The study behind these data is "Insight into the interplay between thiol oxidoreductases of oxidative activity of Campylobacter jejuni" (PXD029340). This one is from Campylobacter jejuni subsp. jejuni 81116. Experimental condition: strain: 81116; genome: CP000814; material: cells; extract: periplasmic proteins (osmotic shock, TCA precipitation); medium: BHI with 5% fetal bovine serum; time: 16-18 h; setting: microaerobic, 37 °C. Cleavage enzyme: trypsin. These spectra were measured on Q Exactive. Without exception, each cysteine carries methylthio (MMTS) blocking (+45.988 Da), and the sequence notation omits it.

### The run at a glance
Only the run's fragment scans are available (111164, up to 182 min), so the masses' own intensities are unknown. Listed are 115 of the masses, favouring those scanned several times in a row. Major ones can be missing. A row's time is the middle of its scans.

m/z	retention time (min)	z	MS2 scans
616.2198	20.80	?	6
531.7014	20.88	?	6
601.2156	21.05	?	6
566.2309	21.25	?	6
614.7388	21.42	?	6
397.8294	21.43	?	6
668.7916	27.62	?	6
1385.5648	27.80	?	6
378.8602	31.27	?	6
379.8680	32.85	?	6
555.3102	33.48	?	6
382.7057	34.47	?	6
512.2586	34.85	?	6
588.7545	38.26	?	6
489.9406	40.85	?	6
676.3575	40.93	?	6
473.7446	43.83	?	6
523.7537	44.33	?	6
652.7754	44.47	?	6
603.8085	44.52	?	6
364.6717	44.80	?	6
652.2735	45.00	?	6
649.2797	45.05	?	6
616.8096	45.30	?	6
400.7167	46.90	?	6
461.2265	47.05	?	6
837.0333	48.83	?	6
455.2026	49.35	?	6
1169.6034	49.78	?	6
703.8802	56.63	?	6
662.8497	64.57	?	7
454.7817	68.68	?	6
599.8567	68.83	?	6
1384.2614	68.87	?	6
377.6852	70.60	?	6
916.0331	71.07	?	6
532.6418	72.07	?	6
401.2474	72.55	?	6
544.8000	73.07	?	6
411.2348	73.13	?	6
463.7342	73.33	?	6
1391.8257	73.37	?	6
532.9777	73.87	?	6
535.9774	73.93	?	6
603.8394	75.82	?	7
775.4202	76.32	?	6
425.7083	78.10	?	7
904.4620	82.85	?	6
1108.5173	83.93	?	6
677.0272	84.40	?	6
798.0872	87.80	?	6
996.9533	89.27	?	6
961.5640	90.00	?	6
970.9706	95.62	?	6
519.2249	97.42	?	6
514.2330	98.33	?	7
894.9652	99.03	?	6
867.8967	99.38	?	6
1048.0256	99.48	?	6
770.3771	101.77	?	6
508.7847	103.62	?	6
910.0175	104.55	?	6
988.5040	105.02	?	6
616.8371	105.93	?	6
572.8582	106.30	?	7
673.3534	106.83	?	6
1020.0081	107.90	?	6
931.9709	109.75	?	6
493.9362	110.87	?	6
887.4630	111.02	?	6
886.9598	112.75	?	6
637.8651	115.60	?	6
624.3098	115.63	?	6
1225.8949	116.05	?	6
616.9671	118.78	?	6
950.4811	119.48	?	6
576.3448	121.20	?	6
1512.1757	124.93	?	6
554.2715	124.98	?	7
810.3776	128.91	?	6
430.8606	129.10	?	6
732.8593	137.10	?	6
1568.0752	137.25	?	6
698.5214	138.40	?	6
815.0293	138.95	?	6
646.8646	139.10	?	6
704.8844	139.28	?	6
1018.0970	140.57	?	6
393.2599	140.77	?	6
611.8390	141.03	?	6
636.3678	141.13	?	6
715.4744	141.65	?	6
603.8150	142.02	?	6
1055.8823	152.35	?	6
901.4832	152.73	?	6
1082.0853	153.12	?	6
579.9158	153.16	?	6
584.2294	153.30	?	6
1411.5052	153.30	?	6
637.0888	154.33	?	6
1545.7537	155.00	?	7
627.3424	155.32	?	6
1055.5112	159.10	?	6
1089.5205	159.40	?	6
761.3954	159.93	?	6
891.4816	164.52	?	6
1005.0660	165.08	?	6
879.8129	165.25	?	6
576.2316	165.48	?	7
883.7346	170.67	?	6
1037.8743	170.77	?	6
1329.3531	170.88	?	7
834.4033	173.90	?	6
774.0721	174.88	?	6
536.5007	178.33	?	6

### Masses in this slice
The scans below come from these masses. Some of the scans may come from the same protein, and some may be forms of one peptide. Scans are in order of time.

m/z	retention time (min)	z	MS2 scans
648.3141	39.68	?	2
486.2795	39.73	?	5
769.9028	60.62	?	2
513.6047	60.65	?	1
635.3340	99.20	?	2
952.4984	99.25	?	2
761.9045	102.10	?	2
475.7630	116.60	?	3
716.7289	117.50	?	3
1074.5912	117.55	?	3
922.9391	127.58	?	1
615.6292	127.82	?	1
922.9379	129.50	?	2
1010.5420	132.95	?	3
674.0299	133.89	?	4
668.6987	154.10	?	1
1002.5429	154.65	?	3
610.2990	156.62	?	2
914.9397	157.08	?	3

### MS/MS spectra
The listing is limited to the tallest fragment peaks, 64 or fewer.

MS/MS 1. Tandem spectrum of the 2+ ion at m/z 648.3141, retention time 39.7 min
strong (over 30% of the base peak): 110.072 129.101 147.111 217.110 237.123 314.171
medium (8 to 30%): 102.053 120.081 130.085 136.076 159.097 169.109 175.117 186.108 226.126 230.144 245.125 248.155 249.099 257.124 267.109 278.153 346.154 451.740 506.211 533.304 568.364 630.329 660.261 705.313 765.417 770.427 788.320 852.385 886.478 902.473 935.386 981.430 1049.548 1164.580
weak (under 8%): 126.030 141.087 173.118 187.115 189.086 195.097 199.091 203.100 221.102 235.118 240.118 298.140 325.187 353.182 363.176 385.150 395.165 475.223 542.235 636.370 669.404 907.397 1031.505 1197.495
Interpreted peaks:
110.072: imm. H
120.081: imm. F
129.101: y1-18
130.085: y1-17
136.076: imm. Y
147.111: y1
237.123: a2
395.165: HEQ internal
451.740: y7^2
542.235: HEQF internal
636.370: y5
660.261: b5
765.417: y6
788.320: b6
902.473: y7
907.397: a7
935.386: b7
1031.505: y8
Best candidate: TYEHEQFITK (confidence 0.99)
Apparently also in the isolation window: VSEEFTEENGR (2+), giving y1 175.117, y4 475.223, y6 705.313, y7 852.385, y8 981.430, y10 1197.495

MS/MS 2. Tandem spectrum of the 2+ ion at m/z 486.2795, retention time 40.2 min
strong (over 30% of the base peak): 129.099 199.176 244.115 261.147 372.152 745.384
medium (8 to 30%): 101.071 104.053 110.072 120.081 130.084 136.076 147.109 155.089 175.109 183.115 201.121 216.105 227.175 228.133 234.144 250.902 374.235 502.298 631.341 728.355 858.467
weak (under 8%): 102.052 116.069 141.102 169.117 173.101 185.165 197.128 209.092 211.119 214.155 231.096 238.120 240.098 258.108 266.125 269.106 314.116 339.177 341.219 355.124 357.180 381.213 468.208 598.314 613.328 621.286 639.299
Interpreted peaks:
101.071: imm. Q
130.084: y1-17
227.175: b2
341.219: b3
372.152: NEQ internal
374.235: y3
502.298: y4
598.314: b5
613.328: y5-18
631.341: y5
728.355: y6-17
745.384: y6
858.467: y7
Best candidate: LLNEQINK (confidence 0.99)

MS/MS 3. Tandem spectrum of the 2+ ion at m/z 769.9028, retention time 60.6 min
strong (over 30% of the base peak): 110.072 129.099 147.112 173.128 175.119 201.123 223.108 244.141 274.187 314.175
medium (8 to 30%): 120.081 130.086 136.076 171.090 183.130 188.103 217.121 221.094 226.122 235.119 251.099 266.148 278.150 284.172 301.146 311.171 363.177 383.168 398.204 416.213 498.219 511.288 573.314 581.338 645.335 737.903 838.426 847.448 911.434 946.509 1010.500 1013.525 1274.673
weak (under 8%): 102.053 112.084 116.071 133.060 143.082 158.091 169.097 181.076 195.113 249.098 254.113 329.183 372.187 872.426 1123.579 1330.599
Interpreted peaks:
102.053: imm. E
110.072: imm. H
130.086: y1-17
147.112: y1
173.128: a2
201.123: b2
284.172: y2
311.171: INT-18 internal
329.183: INT internal
398.204: b4-18
416.213: b4
511.288: b5-18
581.338: y5-64
645.335: y5
737.903: precursor-64^2
911.434: y7
946.509: y8-64
1010.500: y8
1123.579: y9
1274.673: y11-64
Best candidate: SINTLVEHM(ox)LTHK (confidence 0.99)

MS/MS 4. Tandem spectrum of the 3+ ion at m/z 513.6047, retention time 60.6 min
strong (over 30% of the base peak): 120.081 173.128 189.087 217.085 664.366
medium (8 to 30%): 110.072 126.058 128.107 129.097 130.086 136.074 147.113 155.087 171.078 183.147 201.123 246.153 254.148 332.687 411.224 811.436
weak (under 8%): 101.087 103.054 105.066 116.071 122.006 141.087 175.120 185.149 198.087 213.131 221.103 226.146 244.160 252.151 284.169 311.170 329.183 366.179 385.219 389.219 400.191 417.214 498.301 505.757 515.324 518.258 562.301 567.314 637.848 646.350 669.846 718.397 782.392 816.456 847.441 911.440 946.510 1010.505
Same neutral mass as scan 3, in a different charge state and at about the same time. Recurring here: scan 3's b2, y1, y2, y7 and y8.
Interpreted peaks:
110.072: imm. H
130.086: y1-17
147.113: y1
173.128: a2
201.123: b2
284.169: y2
311.170: INT-18 internal
329.183: INT internal
366.179: VEH internal
385.219: y3
498.301: y4
505.757: y8^2
562.301: y9^2
637.848: y11-64^2
669.846: y11^2
718.397: y6-64
782.392: y6
847.441: y7-64
911.440: y7
946.510: y8-64
1010.505: y8
Best candidate: SINTLVEHM(ox)LTHK (confidence 0.99)

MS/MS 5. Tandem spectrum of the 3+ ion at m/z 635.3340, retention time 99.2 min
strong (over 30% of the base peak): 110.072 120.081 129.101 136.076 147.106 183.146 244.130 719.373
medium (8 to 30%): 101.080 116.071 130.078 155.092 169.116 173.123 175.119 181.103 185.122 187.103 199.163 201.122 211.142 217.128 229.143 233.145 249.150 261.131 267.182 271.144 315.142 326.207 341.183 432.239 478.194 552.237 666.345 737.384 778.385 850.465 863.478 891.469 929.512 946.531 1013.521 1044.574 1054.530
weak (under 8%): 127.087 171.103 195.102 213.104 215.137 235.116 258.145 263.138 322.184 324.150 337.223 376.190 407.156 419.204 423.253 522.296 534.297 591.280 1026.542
Interpreted peaks:
110.072: imm. H
129.101: y1-18
136.076: imm. Y
407.156: DQY internal
423.253: y3
478.194: ADQY internal
534.297: y4-17
666.345: y5
719.373: y6-18
737.384: y6
778.385: b8
850.465: y7
863.478: a9
891.469: b9
1013.521: y8
1026.542: a10
1054.530: b10
Best candidate: LIGEHGNGLYLADQYIK (confidence 0.90)

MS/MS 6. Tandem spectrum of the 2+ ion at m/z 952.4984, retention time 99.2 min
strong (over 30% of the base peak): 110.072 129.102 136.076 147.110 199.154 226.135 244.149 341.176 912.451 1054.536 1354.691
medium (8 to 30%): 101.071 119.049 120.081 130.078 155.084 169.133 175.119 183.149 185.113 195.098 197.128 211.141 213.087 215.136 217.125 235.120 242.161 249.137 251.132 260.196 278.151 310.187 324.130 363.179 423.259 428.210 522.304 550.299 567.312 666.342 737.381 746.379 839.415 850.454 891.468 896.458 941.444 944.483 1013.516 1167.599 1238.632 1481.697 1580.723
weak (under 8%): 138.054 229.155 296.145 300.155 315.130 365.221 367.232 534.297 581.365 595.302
The same neutral mass as scan 5, in a different charge state and at about the same time. Recurring here: scan 5's b9, b10, y3, y5, y6, y7 and y8.
Interpreted peaks:
101.071: imm. Q
110.072: imm. H
129.102: y1-18
136.076: imm. Y
147.110: y1
260.196: y2
300.155: IGE internal
315.130: ADQ internal
324.130: GEH internal
423.259: y3
428.210: LADQ internal
522.304: a5
534.297: y4-17
550.299: b5
666.342: y5
737.381: y6
746.379: y13^2
839.415: y15^2
850.454: y7
891.468: b9
1013.516: y8
1054.536: b10
1167.599: b11
1238.632: b12
1354.691: y12
Best candidate: LIGEHGNGLYLADQYIK (confidence 0.99)

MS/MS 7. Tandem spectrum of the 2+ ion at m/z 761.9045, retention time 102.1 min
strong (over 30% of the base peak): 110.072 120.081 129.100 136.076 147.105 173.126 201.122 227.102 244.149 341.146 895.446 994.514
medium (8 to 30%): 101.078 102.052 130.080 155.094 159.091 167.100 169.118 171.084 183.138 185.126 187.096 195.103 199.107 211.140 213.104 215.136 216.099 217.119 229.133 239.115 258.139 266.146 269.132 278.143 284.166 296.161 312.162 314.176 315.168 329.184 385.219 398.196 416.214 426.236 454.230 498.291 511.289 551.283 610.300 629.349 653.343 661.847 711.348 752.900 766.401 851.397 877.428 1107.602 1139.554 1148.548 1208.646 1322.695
Relative to scan 3, the neutral mass is about 16.00 Da lighter. Recurring here: scan 3's b2 and b4. Shifted by that mass: scan 3's y5 to 629.349, y7 to 895.446, y8 to 994.514, y9 to 1107.602.
Interpreted peaks:
110.072: imm. H
173.126: a2
201.122: b2
315.168: b3
329.184: INT internal
385.219: y3
416.214: b4
511.289: b5-18
629.349: y5
653.343: y11-17^2
661.847: y11^2
752.900: precursor-18^2
766.401: y6
895.446: y7
994.514: y8
1107.602: y9
1208.646: y10
1322.695: y11
Best candidate: SINTLVEHMLTHK (confidence 0.99)

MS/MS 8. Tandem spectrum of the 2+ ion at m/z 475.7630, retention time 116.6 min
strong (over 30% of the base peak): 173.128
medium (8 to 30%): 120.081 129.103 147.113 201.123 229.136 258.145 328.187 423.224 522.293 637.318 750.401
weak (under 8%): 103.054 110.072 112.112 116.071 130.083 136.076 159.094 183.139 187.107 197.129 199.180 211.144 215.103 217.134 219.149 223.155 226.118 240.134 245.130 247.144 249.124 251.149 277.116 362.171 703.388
Interpreted peaks:
120.081: imm. F
129.103: y1-18
147.113: y1
173.128: a2
187.107: DV-28 internal
201.123: b2
215.103: DV internal
219.149: VF-28 internal
247.144: VF internal
249.124: FE-28 internal
258.145: y2-18
277.116: FE internal
328.187: LDV internal
362.171: DVF internal
423.224: y3
522.293: y4
637.318: y5
750.401: y6
Best candidate: SLLDVFEK (confidence 0.90)

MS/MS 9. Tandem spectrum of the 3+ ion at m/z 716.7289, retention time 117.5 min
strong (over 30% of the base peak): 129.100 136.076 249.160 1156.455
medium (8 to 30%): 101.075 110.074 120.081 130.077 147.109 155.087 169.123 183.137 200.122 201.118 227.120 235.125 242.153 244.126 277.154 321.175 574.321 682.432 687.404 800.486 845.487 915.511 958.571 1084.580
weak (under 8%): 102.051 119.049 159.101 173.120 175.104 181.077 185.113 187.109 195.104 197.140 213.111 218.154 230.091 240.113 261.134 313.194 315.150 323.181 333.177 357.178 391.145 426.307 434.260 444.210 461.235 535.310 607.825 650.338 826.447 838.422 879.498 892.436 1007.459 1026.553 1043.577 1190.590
Interpreted peaks:
136.076: imm. Y
333.177: y3
357.178: QDL internal
426.307: b4
444.210: y4-17
461.235: y4
574.321: y5
687.404: y6
800.486: y7
845.487: b7
915.511: y8
958.571: b8
1026.553: y9-17
1043.577: y9
Best candidate: KALIQQYIM(ox)QDLILQDAK (confidence 0.85); or KALLQQYIM(ox)QDLILQDAK (confidence 0.10)
Apparently also in the isolation window: YICDNQDTISSK (2+), giving b2 277.154, y3 321.175, y4 434.260, y5 535.310, y6 650.338, y8 892.436, y9 1007.459, y10 1156.455

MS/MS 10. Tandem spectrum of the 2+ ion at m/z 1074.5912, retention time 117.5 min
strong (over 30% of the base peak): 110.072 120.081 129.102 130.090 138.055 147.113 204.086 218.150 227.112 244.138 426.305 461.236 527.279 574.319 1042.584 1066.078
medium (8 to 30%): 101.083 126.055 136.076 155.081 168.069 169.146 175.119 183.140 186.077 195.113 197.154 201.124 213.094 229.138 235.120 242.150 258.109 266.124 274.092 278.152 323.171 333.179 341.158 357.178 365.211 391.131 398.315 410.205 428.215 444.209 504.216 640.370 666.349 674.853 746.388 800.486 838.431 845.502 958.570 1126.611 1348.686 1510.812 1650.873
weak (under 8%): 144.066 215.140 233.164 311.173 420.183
Same neutral mass as scan 9, at another charge and at about the same time. The peaks in common include scan 9's b4, b7, b8, y3, y4, y5 and y7.
Interpreted peaks:
129.102: y1-18
136.076: imm. Y
147.113: y1
201.124: y2-17
218.150: y2
333.179: y3
357.178: QDL internal
391.131: M(ox)QD internal
398.315: a4
426.305: b4
428.215: LQDA internal
444.209: y4-17
461.236: y4
504.216: IM(ox)QD internal
574.319: y5
666.349: b11-17^2
674.853: b11^2
800.486: y7
845.502: b7
958.570: b8
1066.078: precursor-17^2
1126.611: y10-64
1348.686: b11
Best candidate: KALIQQYIM(ox)QDLILQDAK (confidence 0.85); or KALLQQYIM(ox)QDLILQDAK (confidence 0.10)

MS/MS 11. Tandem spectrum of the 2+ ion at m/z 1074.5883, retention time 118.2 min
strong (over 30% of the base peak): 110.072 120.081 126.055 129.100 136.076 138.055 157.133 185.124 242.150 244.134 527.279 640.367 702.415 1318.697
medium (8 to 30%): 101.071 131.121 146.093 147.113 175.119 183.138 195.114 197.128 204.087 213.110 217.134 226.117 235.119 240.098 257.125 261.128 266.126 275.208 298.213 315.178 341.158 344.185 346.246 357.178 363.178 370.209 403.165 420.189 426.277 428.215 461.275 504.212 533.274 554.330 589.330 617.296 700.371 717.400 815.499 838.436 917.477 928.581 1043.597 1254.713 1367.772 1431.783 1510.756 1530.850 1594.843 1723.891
Interpreted peaks:
101.071: imm. Q
136.076: imm. Y
147.113: y1
157.133: a2
275.208: y2
298.213: b3
346.246: y3
357.178: QDL internal
370.209: IQQ internal
420.189: QQY internal
426.277: b4
428.215: LQDA internal
461.275: y4
504.212: IM(ox)QD internal
533.274: IQQY internal
554.330: b5
589.330: y5
700.371: b6-17
702.415: y6
717.400: b6
815.499: y7
917.477: y15-17^2
928.581: y8
1043.597: y9
1254.713: y11-64
1318.697: y11
1431.783: y12
1530.850: y13-64
1594.843: y13
Best candidate: ALIQQYIM(ox)QDLILQDAKK (confidence 0.85); or ALLQQYIM(ox)QDLILQDAKK (confidence 0.10)

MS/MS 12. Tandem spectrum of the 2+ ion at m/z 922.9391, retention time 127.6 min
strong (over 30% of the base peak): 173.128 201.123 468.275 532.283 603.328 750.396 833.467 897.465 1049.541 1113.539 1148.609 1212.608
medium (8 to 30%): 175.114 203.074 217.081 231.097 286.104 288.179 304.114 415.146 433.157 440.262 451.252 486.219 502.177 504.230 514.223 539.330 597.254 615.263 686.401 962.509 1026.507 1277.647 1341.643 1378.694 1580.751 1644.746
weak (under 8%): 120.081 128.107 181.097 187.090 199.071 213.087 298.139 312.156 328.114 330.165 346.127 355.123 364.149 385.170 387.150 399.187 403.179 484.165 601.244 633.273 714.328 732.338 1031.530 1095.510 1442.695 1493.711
Interpreted peaks:
120.081: imm. F
173.128: a2
199.071: DT-18 internal
201.123: b2
213.087: TE-18 internal
217.081: DT internal
231.097: TE internal
286.104: SDT-18 internal
304.114: SDT internal
312.156: TEV-18 internal
328.114: DTE-18 internal
330.165: TEV internal
346.127: DTE internal
364.149: SEF internal
385.170: b4-18
403.179: b4
433.157: SDTE internal
486.219: b5-18
504.230: b5
539.330: y5-64
603.328: y5
615.263: b6-18
633.273: b6
686.401: y6-64
714.328: b7-18
732.338: b7
750.396: y6
833.467: y7-64
897.465: y7
962.509: y8-64
1026.507: y8
1049.541: y9-64
1113.539: y9
1148.609: y10-64
1212.608: y10
1277.647: y11-64
1341.643: y11
1378.694: y12-64
1442.695: y12
1580.751: y14-64
1644.746: y14
Best candidate: SISDTEVSEFFAPM(ox)LR (confidence 0.99)

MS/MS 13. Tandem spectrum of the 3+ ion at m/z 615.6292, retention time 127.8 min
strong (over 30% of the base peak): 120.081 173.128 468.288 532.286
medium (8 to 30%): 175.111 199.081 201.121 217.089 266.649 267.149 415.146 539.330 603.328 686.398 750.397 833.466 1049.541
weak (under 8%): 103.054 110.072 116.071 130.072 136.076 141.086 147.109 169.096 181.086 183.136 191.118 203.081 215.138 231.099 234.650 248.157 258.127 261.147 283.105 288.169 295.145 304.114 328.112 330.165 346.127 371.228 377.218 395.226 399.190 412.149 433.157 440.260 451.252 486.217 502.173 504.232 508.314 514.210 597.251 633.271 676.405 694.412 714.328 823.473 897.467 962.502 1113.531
Same neutral mass as scan 12, at another charge and at about the same time. Shared peaks include that scan's b2, b5, b6, y5, y6, y7 and y9.
Interpreted peaks:
120.081: imm. F
169.096: AP internal
173.128: a2
201.121: b2
231.099: TE internal
234.650: y4-64^2
266.649: y4^2
267.149: FF-28 internal
295.145: FF internal
304.114: SDT internal
328.112: DTE-18 internal
330.165: TEV internal
346.127: DTE internal
433.157: SDTE internal
486.217: b5-18
504.232: b5
532.286: y4
539.330: y5-64
603.328: y5
633.271: b6
686.398: y6-64
714.328: b7-18
750.397: y6
833.466: y7-64
897.467: y7
1049.541: y9-64
1113.531: y9
Best candidate: SISDTEVSEFFAPM(ox)LR (confidence 0.99)

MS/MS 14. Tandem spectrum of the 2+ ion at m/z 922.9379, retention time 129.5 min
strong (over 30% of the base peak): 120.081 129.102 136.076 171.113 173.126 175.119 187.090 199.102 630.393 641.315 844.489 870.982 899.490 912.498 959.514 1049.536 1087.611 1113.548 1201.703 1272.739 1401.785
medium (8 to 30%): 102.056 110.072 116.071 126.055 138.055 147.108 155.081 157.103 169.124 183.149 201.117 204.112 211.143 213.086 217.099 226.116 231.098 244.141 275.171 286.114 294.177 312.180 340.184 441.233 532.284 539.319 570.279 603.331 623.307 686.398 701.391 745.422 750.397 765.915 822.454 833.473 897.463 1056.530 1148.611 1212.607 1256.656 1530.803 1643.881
Same precursor as scan 12, but 2 min later. The peaks in common include that scan's y5, y6, y7, y9 and y10.
Interpreted peaks:
102.056: imm. E
120.081: imm. F
173.126: a2
175.119: y1
532.284: y4
603.331: y5
686.398: y6-64
750.397: y6
897.463: y7
1049.536: y9-64
1113.548: y9
1148.611: y10-64
1212.607: y10
Best candidate: SISDTEVSEFFAPM(ox)LR (confidence 0.90)

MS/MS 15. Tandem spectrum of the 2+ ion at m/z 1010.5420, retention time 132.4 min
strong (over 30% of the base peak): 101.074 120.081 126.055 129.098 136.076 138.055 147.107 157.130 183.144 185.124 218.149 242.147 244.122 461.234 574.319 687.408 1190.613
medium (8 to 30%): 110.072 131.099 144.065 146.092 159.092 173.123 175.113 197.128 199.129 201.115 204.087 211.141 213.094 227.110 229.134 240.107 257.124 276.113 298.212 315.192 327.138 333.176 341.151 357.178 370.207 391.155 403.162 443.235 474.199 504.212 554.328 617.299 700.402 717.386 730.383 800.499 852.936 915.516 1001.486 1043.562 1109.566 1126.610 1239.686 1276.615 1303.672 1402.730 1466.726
Relative to scan 11, this peptide measures about 128.09 Da lighter. Recurring here: scan 11's b3, b5 and b6. Moved by the same mass: that scan's y3 to 218.149 (y2 here), y4 to 333.176 (y3 here), y5 to 461.234 (y4 here), y6 to 574.319 (y5 here), y7 to 687.408 (y6 here).
Interpreted peaks:
136.076: imm. Y
218.149: y2
298.212: b3
333.176: y3
357.178: QDL internal
370.207: IQQ internal
461.234: y4
504.212: IM(ox)QD internal
554.328: b5
574.319: y5
687.408: y6
717.386: b6
800.499: y7
852.936: y14-18^2
915.516: y8
1043.562: y9
1126.610: y10-64
1190.613: y10
1239.686: y11-64
1303.672: y11
Best candidate: ALIQQYIM(ox)QDLILQDAK (confidence 0.85); or ALLQQYIM(ox)QDLILQDAK (confidence 0.10)

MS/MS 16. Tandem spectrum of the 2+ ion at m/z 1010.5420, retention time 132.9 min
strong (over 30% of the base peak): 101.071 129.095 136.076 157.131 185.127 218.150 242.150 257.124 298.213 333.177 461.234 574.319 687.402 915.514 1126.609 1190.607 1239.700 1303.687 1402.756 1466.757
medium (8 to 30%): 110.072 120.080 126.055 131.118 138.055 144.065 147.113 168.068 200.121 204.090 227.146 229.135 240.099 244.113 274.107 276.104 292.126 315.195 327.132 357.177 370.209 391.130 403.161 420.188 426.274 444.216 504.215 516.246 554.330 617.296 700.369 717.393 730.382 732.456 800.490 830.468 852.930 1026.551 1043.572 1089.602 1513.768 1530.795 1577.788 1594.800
Same precursor as scan 15. Recurring here: that scan's y4, y5, y6, y7, y8, y9, y10 and y11.
Interpreted peaks:
101.071: imm. Q
136.076: imm. Y
147.113: y1
157.131: a2
185.127: b2
218.150: y2
242.150: IQ internal
257.124: QQ internal
298.213: b3
333.177: y3
357.177: QDL internal
370.209: IQQ internal
391.130: M(ox)QD internal
420.188: QQY internal
426.274: b4
461.234: y4
504.215: IM(ox)QD internal
554.330: b5
574.319: y5
687.402: y6
700.369: b6-17
717.393: b6
800.490: y7
852.930: y14-18^2
915.514: y8
1026.551: y9-17
1043.572: y9
1126.609: y10-64
1190.607: y10
1239.700: y11-64
1303.687: y11
1402.756: y12-64
1466.757: y12
1577.788: y13-17
1594.800: y13
Best candidate: ALIQQYIM(ox)QDLILQDAK (confidence 0.85); or ALLQQYIM(ox)QDLILQDAK (confidence 0.10)

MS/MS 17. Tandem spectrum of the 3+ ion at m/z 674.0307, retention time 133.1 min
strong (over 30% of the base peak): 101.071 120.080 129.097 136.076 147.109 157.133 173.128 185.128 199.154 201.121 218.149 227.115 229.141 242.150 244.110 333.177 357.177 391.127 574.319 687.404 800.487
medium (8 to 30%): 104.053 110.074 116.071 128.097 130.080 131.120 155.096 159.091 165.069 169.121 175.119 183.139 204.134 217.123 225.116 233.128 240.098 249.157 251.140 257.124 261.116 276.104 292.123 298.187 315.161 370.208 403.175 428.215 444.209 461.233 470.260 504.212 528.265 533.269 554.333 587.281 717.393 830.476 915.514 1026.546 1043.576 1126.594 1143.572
The same neutral mass as scan 15, in a different charge state. Recurring here: that scan's y2, y3, y4, y5, y6, y7, y8 and y9.
Interpreted peaks:
101.071: imm. Q
104.053: imm. M
136.076: imm. Y
157.133: a2
185.128: b2
201.121: y2-17
218.149: y2
242.150: IQ internal
257.124: QQ internal
333.177: y3
357.177: QDL internal
370.208: IQQ internal
391.127: M(ox)QD internal
428.215: LQDA internal
444.209: y4-17
461.233: y4
470.260: QDLI internal
504.212: IM(ox)QD internal
533.269: IQQY internal
554.333: b5
574.319: y5
687.404: y6
717.393: b6
800.487: y7
830.476: b7
915.514: y8
1026.546: y9-17
1043.576: y9
Best candidate: ALIQQYIM(ox)QDLILQDAK (confidence 0.85); or ALLQQYIM(ox)QDLILQDAK (confidence 0.10)

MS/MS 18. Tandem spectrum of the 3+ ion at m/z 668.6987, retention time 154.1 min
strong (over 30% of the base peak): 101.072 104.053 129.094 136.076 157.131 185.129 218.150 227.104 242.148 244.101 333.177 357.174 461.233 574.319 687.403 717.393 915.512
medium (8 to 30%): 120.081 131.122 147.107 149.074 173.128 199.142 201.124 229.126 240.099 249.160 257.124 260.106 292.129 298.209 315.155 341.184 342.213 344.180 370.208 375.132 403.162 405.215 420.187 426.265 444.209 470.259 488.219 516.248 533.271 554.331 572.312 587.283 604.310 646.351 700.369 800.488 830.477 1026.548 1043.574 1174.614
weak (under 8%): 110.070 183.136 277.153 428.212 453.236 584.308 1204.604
Against scan 15, the neutral mass is about 16.00 Da lighter. Shared peaks include scan 15's y2, y3, y4, y5, y6, y7, y8 and y9. Moved by the same mass: scan 15's y10 to 1174.614.
Interpreted peaks:
101.072: imm. Q
104.053: imm. M
136.076: imm. Y
157.131: a2
185.129: b2
201.124: y2-17
218.150: y2
242.148: IQ internal
249.160: YI-28 internal
257.124: QQ internal
260.106: MQ internal
277.153: YI internal
292.129: QY internal
333.177: y3
370.208: IQQ internal
375.132: MQD internal
405.215: QYI internal
420.187: QQY internal
428.212: LQDA internal
444.209: y4-17
461.233: y4
470.259: QDLI internal
488.219: IMQD internal
533.271: IQQY internal
554.331: b5
574.319: y5
687.403: y6
700.369: b6-17
717.393: b6
800.488: y7
830.477: b7
915.512: y8
1026.548: y9-17
1043.574: y9
1174.614: y10
1204.604: b10
Best candidate: ALIQQYIMQDLILQDAK (confidence 0.85); or ALLQQYIMQDLILQDAK (confidence 0.10)

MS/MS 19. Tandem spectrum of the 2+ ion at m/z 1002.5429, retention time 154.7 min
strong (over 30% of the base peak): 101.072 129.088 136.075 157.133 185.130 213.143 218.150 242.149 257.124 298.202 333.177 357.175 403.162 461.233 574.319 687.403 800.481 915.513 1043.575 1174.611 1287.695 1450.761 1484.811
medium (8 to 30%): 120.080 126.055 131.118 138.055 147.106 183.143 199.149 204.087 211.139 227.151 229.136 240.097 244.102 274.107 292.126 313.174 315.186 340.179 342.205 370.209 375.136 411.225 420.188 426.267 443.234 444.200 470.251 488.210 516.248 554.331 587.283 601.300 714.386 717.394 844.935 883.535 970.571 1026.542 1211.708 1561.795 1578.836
Same neutral mass as scan 18, at another charge. Recurring here: scan 18's y3, y4, y5, y6, y7, y8, y9 and y10.
Interpreted peaks:
101.072: imm. Q
136.075: imm. Y
157.133: a2
185.130: b2
218.150: y2
242.149: IQ internal
257.124: QQ internal
292.126: QY internal
333.177: y3
357.175: QDL internal
370.209: IQQ internal
420.188: QQY internal
426.267: b4
461.233: y4
554.331: b5
574.319: y5
687.403: y6
717.394: b6
800.481: y7
844.935: y14-18^2
915.513: y8
1026.542: y9-17
1043.575: y9
1174.611: y10
1287.695: y11
1450.761: y12
1561.795: y13-17
1578.836: y13
Best candidate: ALIQQYIMQDLILQDAK (confidence 0.85); or ALLQQYIMQDLILQDAK (confidence 0.10)

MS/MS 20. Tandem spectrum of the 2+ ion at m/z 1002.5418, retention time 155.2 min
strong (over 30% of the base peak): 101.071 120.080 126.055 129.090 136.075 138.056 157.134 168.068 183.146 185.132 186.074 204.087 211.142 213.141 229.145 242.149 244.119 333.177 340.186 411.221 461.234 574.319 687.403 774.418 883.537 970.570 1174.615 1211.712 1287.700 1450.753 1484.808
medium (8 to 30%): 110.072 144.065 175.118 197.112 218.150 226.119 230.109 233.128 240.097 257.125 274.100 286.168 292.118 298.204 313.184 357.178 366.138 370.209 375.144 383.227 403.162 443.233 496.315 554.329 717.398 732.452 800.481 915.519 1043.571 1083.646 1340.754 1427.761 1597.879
The same precursor as scan 19. Shared peaks include scan 19's y5, y6, y7, y8, y9, y10, y11 and y12.
Interpreted peaks:
101.071: imm. Q
136.075: imm. Y
157.134: a2
218.150: y2
333.177: y3
357.178: QDL internal
370.209: IQQ internal
461.234: y4
554.329: b5
574.319: y5
687.403: y6
717.398: b6
800.481: y7
915.519: y8
1043.571: y9
1174.615: y10
1287.700: y11
1450.753: y12
Best candidate: ALIQQYIMQDLILQDAK (confidence 0.85); or ALLQQYIMQDLILQDAK (confidence 0.10)

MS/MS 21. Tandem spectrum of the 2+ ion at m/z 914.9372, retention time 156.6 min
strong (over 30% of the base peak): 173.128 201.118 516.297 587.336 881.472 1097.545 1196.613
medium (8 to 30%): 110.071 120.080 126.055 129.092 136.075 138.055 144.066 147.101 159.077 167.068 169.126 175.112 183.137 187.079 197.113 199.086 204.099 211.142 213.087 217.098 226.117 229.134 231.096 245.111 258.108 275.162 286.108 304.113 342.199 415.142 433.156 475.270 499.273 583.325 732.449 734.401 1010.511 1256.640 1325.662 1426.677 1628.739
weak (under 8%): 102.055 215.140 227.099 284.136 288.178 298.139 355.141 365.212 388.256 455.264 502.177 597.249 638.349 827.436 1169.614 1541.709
Compared with scan 14, the neutral mass is about 16.00 Da lighter. Moved by the same mass: that scan's y5 to 587.336, y6 to 734.401, y7 to 881.472, y9 to 1097.545, y10 to 1196.613.
Interpreted peaks:
102.055: imm. E
120.080: imm. F
173.128: a2
213.087: TE-18 internal
231.096: TE internal
304.113: SDT internal
433.156: SDTE internal
499.273: y4-17
516.297: y4
587.336: y5
734.401: y6
881.472: y7
1010.511: y8
1097.545: y9
1196.613: y10
1325.662: y11
1628.739: y14
Best candidate: SISDTEVSEFFAPMLR (confidence 0.90)

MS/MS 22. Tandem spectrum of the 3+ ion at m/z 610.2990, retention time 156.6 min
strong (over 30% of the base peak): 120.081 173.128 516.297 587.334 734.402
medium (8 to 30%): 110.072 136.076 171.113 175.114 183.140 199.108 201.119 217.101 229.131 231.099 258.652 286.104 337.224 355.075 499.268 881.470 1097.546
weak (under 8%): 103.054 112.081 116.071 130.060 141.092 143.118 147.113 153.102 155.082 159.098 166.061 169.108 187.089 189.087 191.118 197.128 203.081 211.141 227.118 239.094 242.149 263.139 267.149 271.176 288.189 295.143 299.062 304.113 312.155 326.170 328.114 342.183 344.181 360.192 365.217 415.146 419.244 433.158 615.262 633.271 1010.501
The same neutral mass as scan 21, in a different charge state and at about the same time. Shared peaks include scan 21's y4, y5, y6, y7 and y9.
Interpreted peaks:
120.081: imm. F
173.128: a2
231.099: TE internal
258.652: y4^2
267.149: FF-28 internal
271.176: y2-17
286.104: SDT-18 internal
295.143: FF internal
304.113: SDT internal
342.183: PML internal
419.244: y3
433.158: SDTE internal
499.268: y4-17
516.297: y4
587.334: y5
615.262: b6-18
633.271: b6
734.402: y6
881.470: y7
1097.546: y9
Best candidate: SISDTEVSEFFAPMLR (confidence 0.99)

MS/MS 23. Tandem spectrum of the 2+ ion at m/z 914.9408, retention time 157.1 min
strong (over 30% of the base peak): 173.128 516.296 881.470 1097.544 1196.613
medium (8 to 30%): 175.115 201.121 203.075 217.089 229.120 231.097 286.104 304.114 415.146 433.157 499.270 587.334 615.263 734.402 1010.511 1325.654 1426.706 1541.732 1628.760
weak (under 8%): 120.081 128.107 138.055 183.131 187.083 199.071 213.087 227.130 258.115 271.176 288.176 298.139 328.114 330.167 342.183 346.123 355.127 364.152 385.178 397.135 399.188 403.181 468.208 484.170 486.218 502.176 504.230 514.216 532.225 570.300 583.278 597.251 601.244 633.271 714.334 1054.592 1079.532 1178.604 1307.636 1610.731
Same precursor as scan 21. The peaks in common include scan 21's y5, y6, y7, y8, y9, y10, y11 and y14.
Interpreted peaks:
120.081: imm. F
173.128: a2
201.121: b2
213.087: TE-18 internal
229.120: EV internal
231.097: TE internal
271.176: y2-17
286.104: SDT-18 internal
304.114: SDT internal
328.114: DTE-18 internal
330.167: TEV internal
342.183: PML internal
346.123: DTE internal
364.152: SEF internal
403.181: b4
433.157: SDTE internal
486.218: b5-18
499.270: y4-17
504.230: b5
516.296: y4
587.334: y5
615.263: b6-18
633.271: b6
714.334: b7-18
734.402: y6
881.470: y7
1010.511: y8
1079.532: y9-18
1097.544: y9
1178.604: y10-18
1196.613: y10
1307.636: y11-18
1325.654: y11
1426.706: y12
1541.732: y13
1628.760: y14
Best candidate: SISDTEVSEFFAPMLR (confidence 0.99)

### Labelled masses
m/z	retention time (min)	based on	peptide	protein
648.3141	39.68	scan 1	TYEHEQFITK	ftn
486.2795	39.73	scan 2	LLNEQINK	ftn
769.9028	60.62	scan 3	SINTLVEHM(ox)LTHK	ftn
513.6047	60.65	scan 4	SINTLVEHM(ox)LTHK	ftn
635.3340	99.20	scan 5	LIGEHGNGLYLADQYIK	ftn
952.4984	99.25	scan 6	LIGEHGNGLYLADQYIK	ftn
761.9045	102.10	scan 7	SINTLVEHMLTHK	ftn
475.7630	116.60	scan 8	SLLDVFEK	ftn
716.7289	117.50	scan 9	KALIQQYIM(ox)QDLILQDAK	cbf2
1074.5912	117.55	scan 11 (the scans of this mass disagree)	ALIQQYIM(ox)QDLILQDAKK	cbf2
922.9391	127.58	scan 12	SISDTEVSEFFAPM(ox)LR	cbf2
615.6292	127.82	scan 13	SISDTEVSEFFAPM(ox)LR	cbf2
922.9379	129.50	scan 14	SISDTEVSEFFAPM(ox)LR	cbf2
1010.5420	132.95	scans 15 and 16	ALIQQYIM(ox)QDLILQDAK	cbf2
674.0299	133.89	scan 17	ALIQQYIM(ox)QDLILQDAK	cbf2
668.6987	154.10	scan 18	ALIQQYIMQDLILQDAK	cbf2
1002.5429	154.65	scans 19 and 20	ALIQQYIMQDLILQDAK	cbf2
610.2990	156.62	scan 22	SISDTEVSEFFAPMLR	cbf2
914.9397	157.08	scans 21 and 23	SISDTEVSEFFAPMLR	cbf2

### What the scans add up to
- Scans 1, 2, 3, 4, 5, 6, 7 and 8: 5 peptides of Bacterial non-heme ferritin (ftn, Q46106). These scans cover residues 9-16, 82-112 and 143-159 of its 167 residues.
- Scans 9, 10, 11, 12, 13, 14, 15, 16, 17, 18, 19, 20, 21, 22 and 23: 4 peptides of Putative peptidyl-prolyl cis-trans isomerase Cbf2 (cbf2, Q0PAS1). These scans cover residues 31-46 and 59-77 of its 273 residues.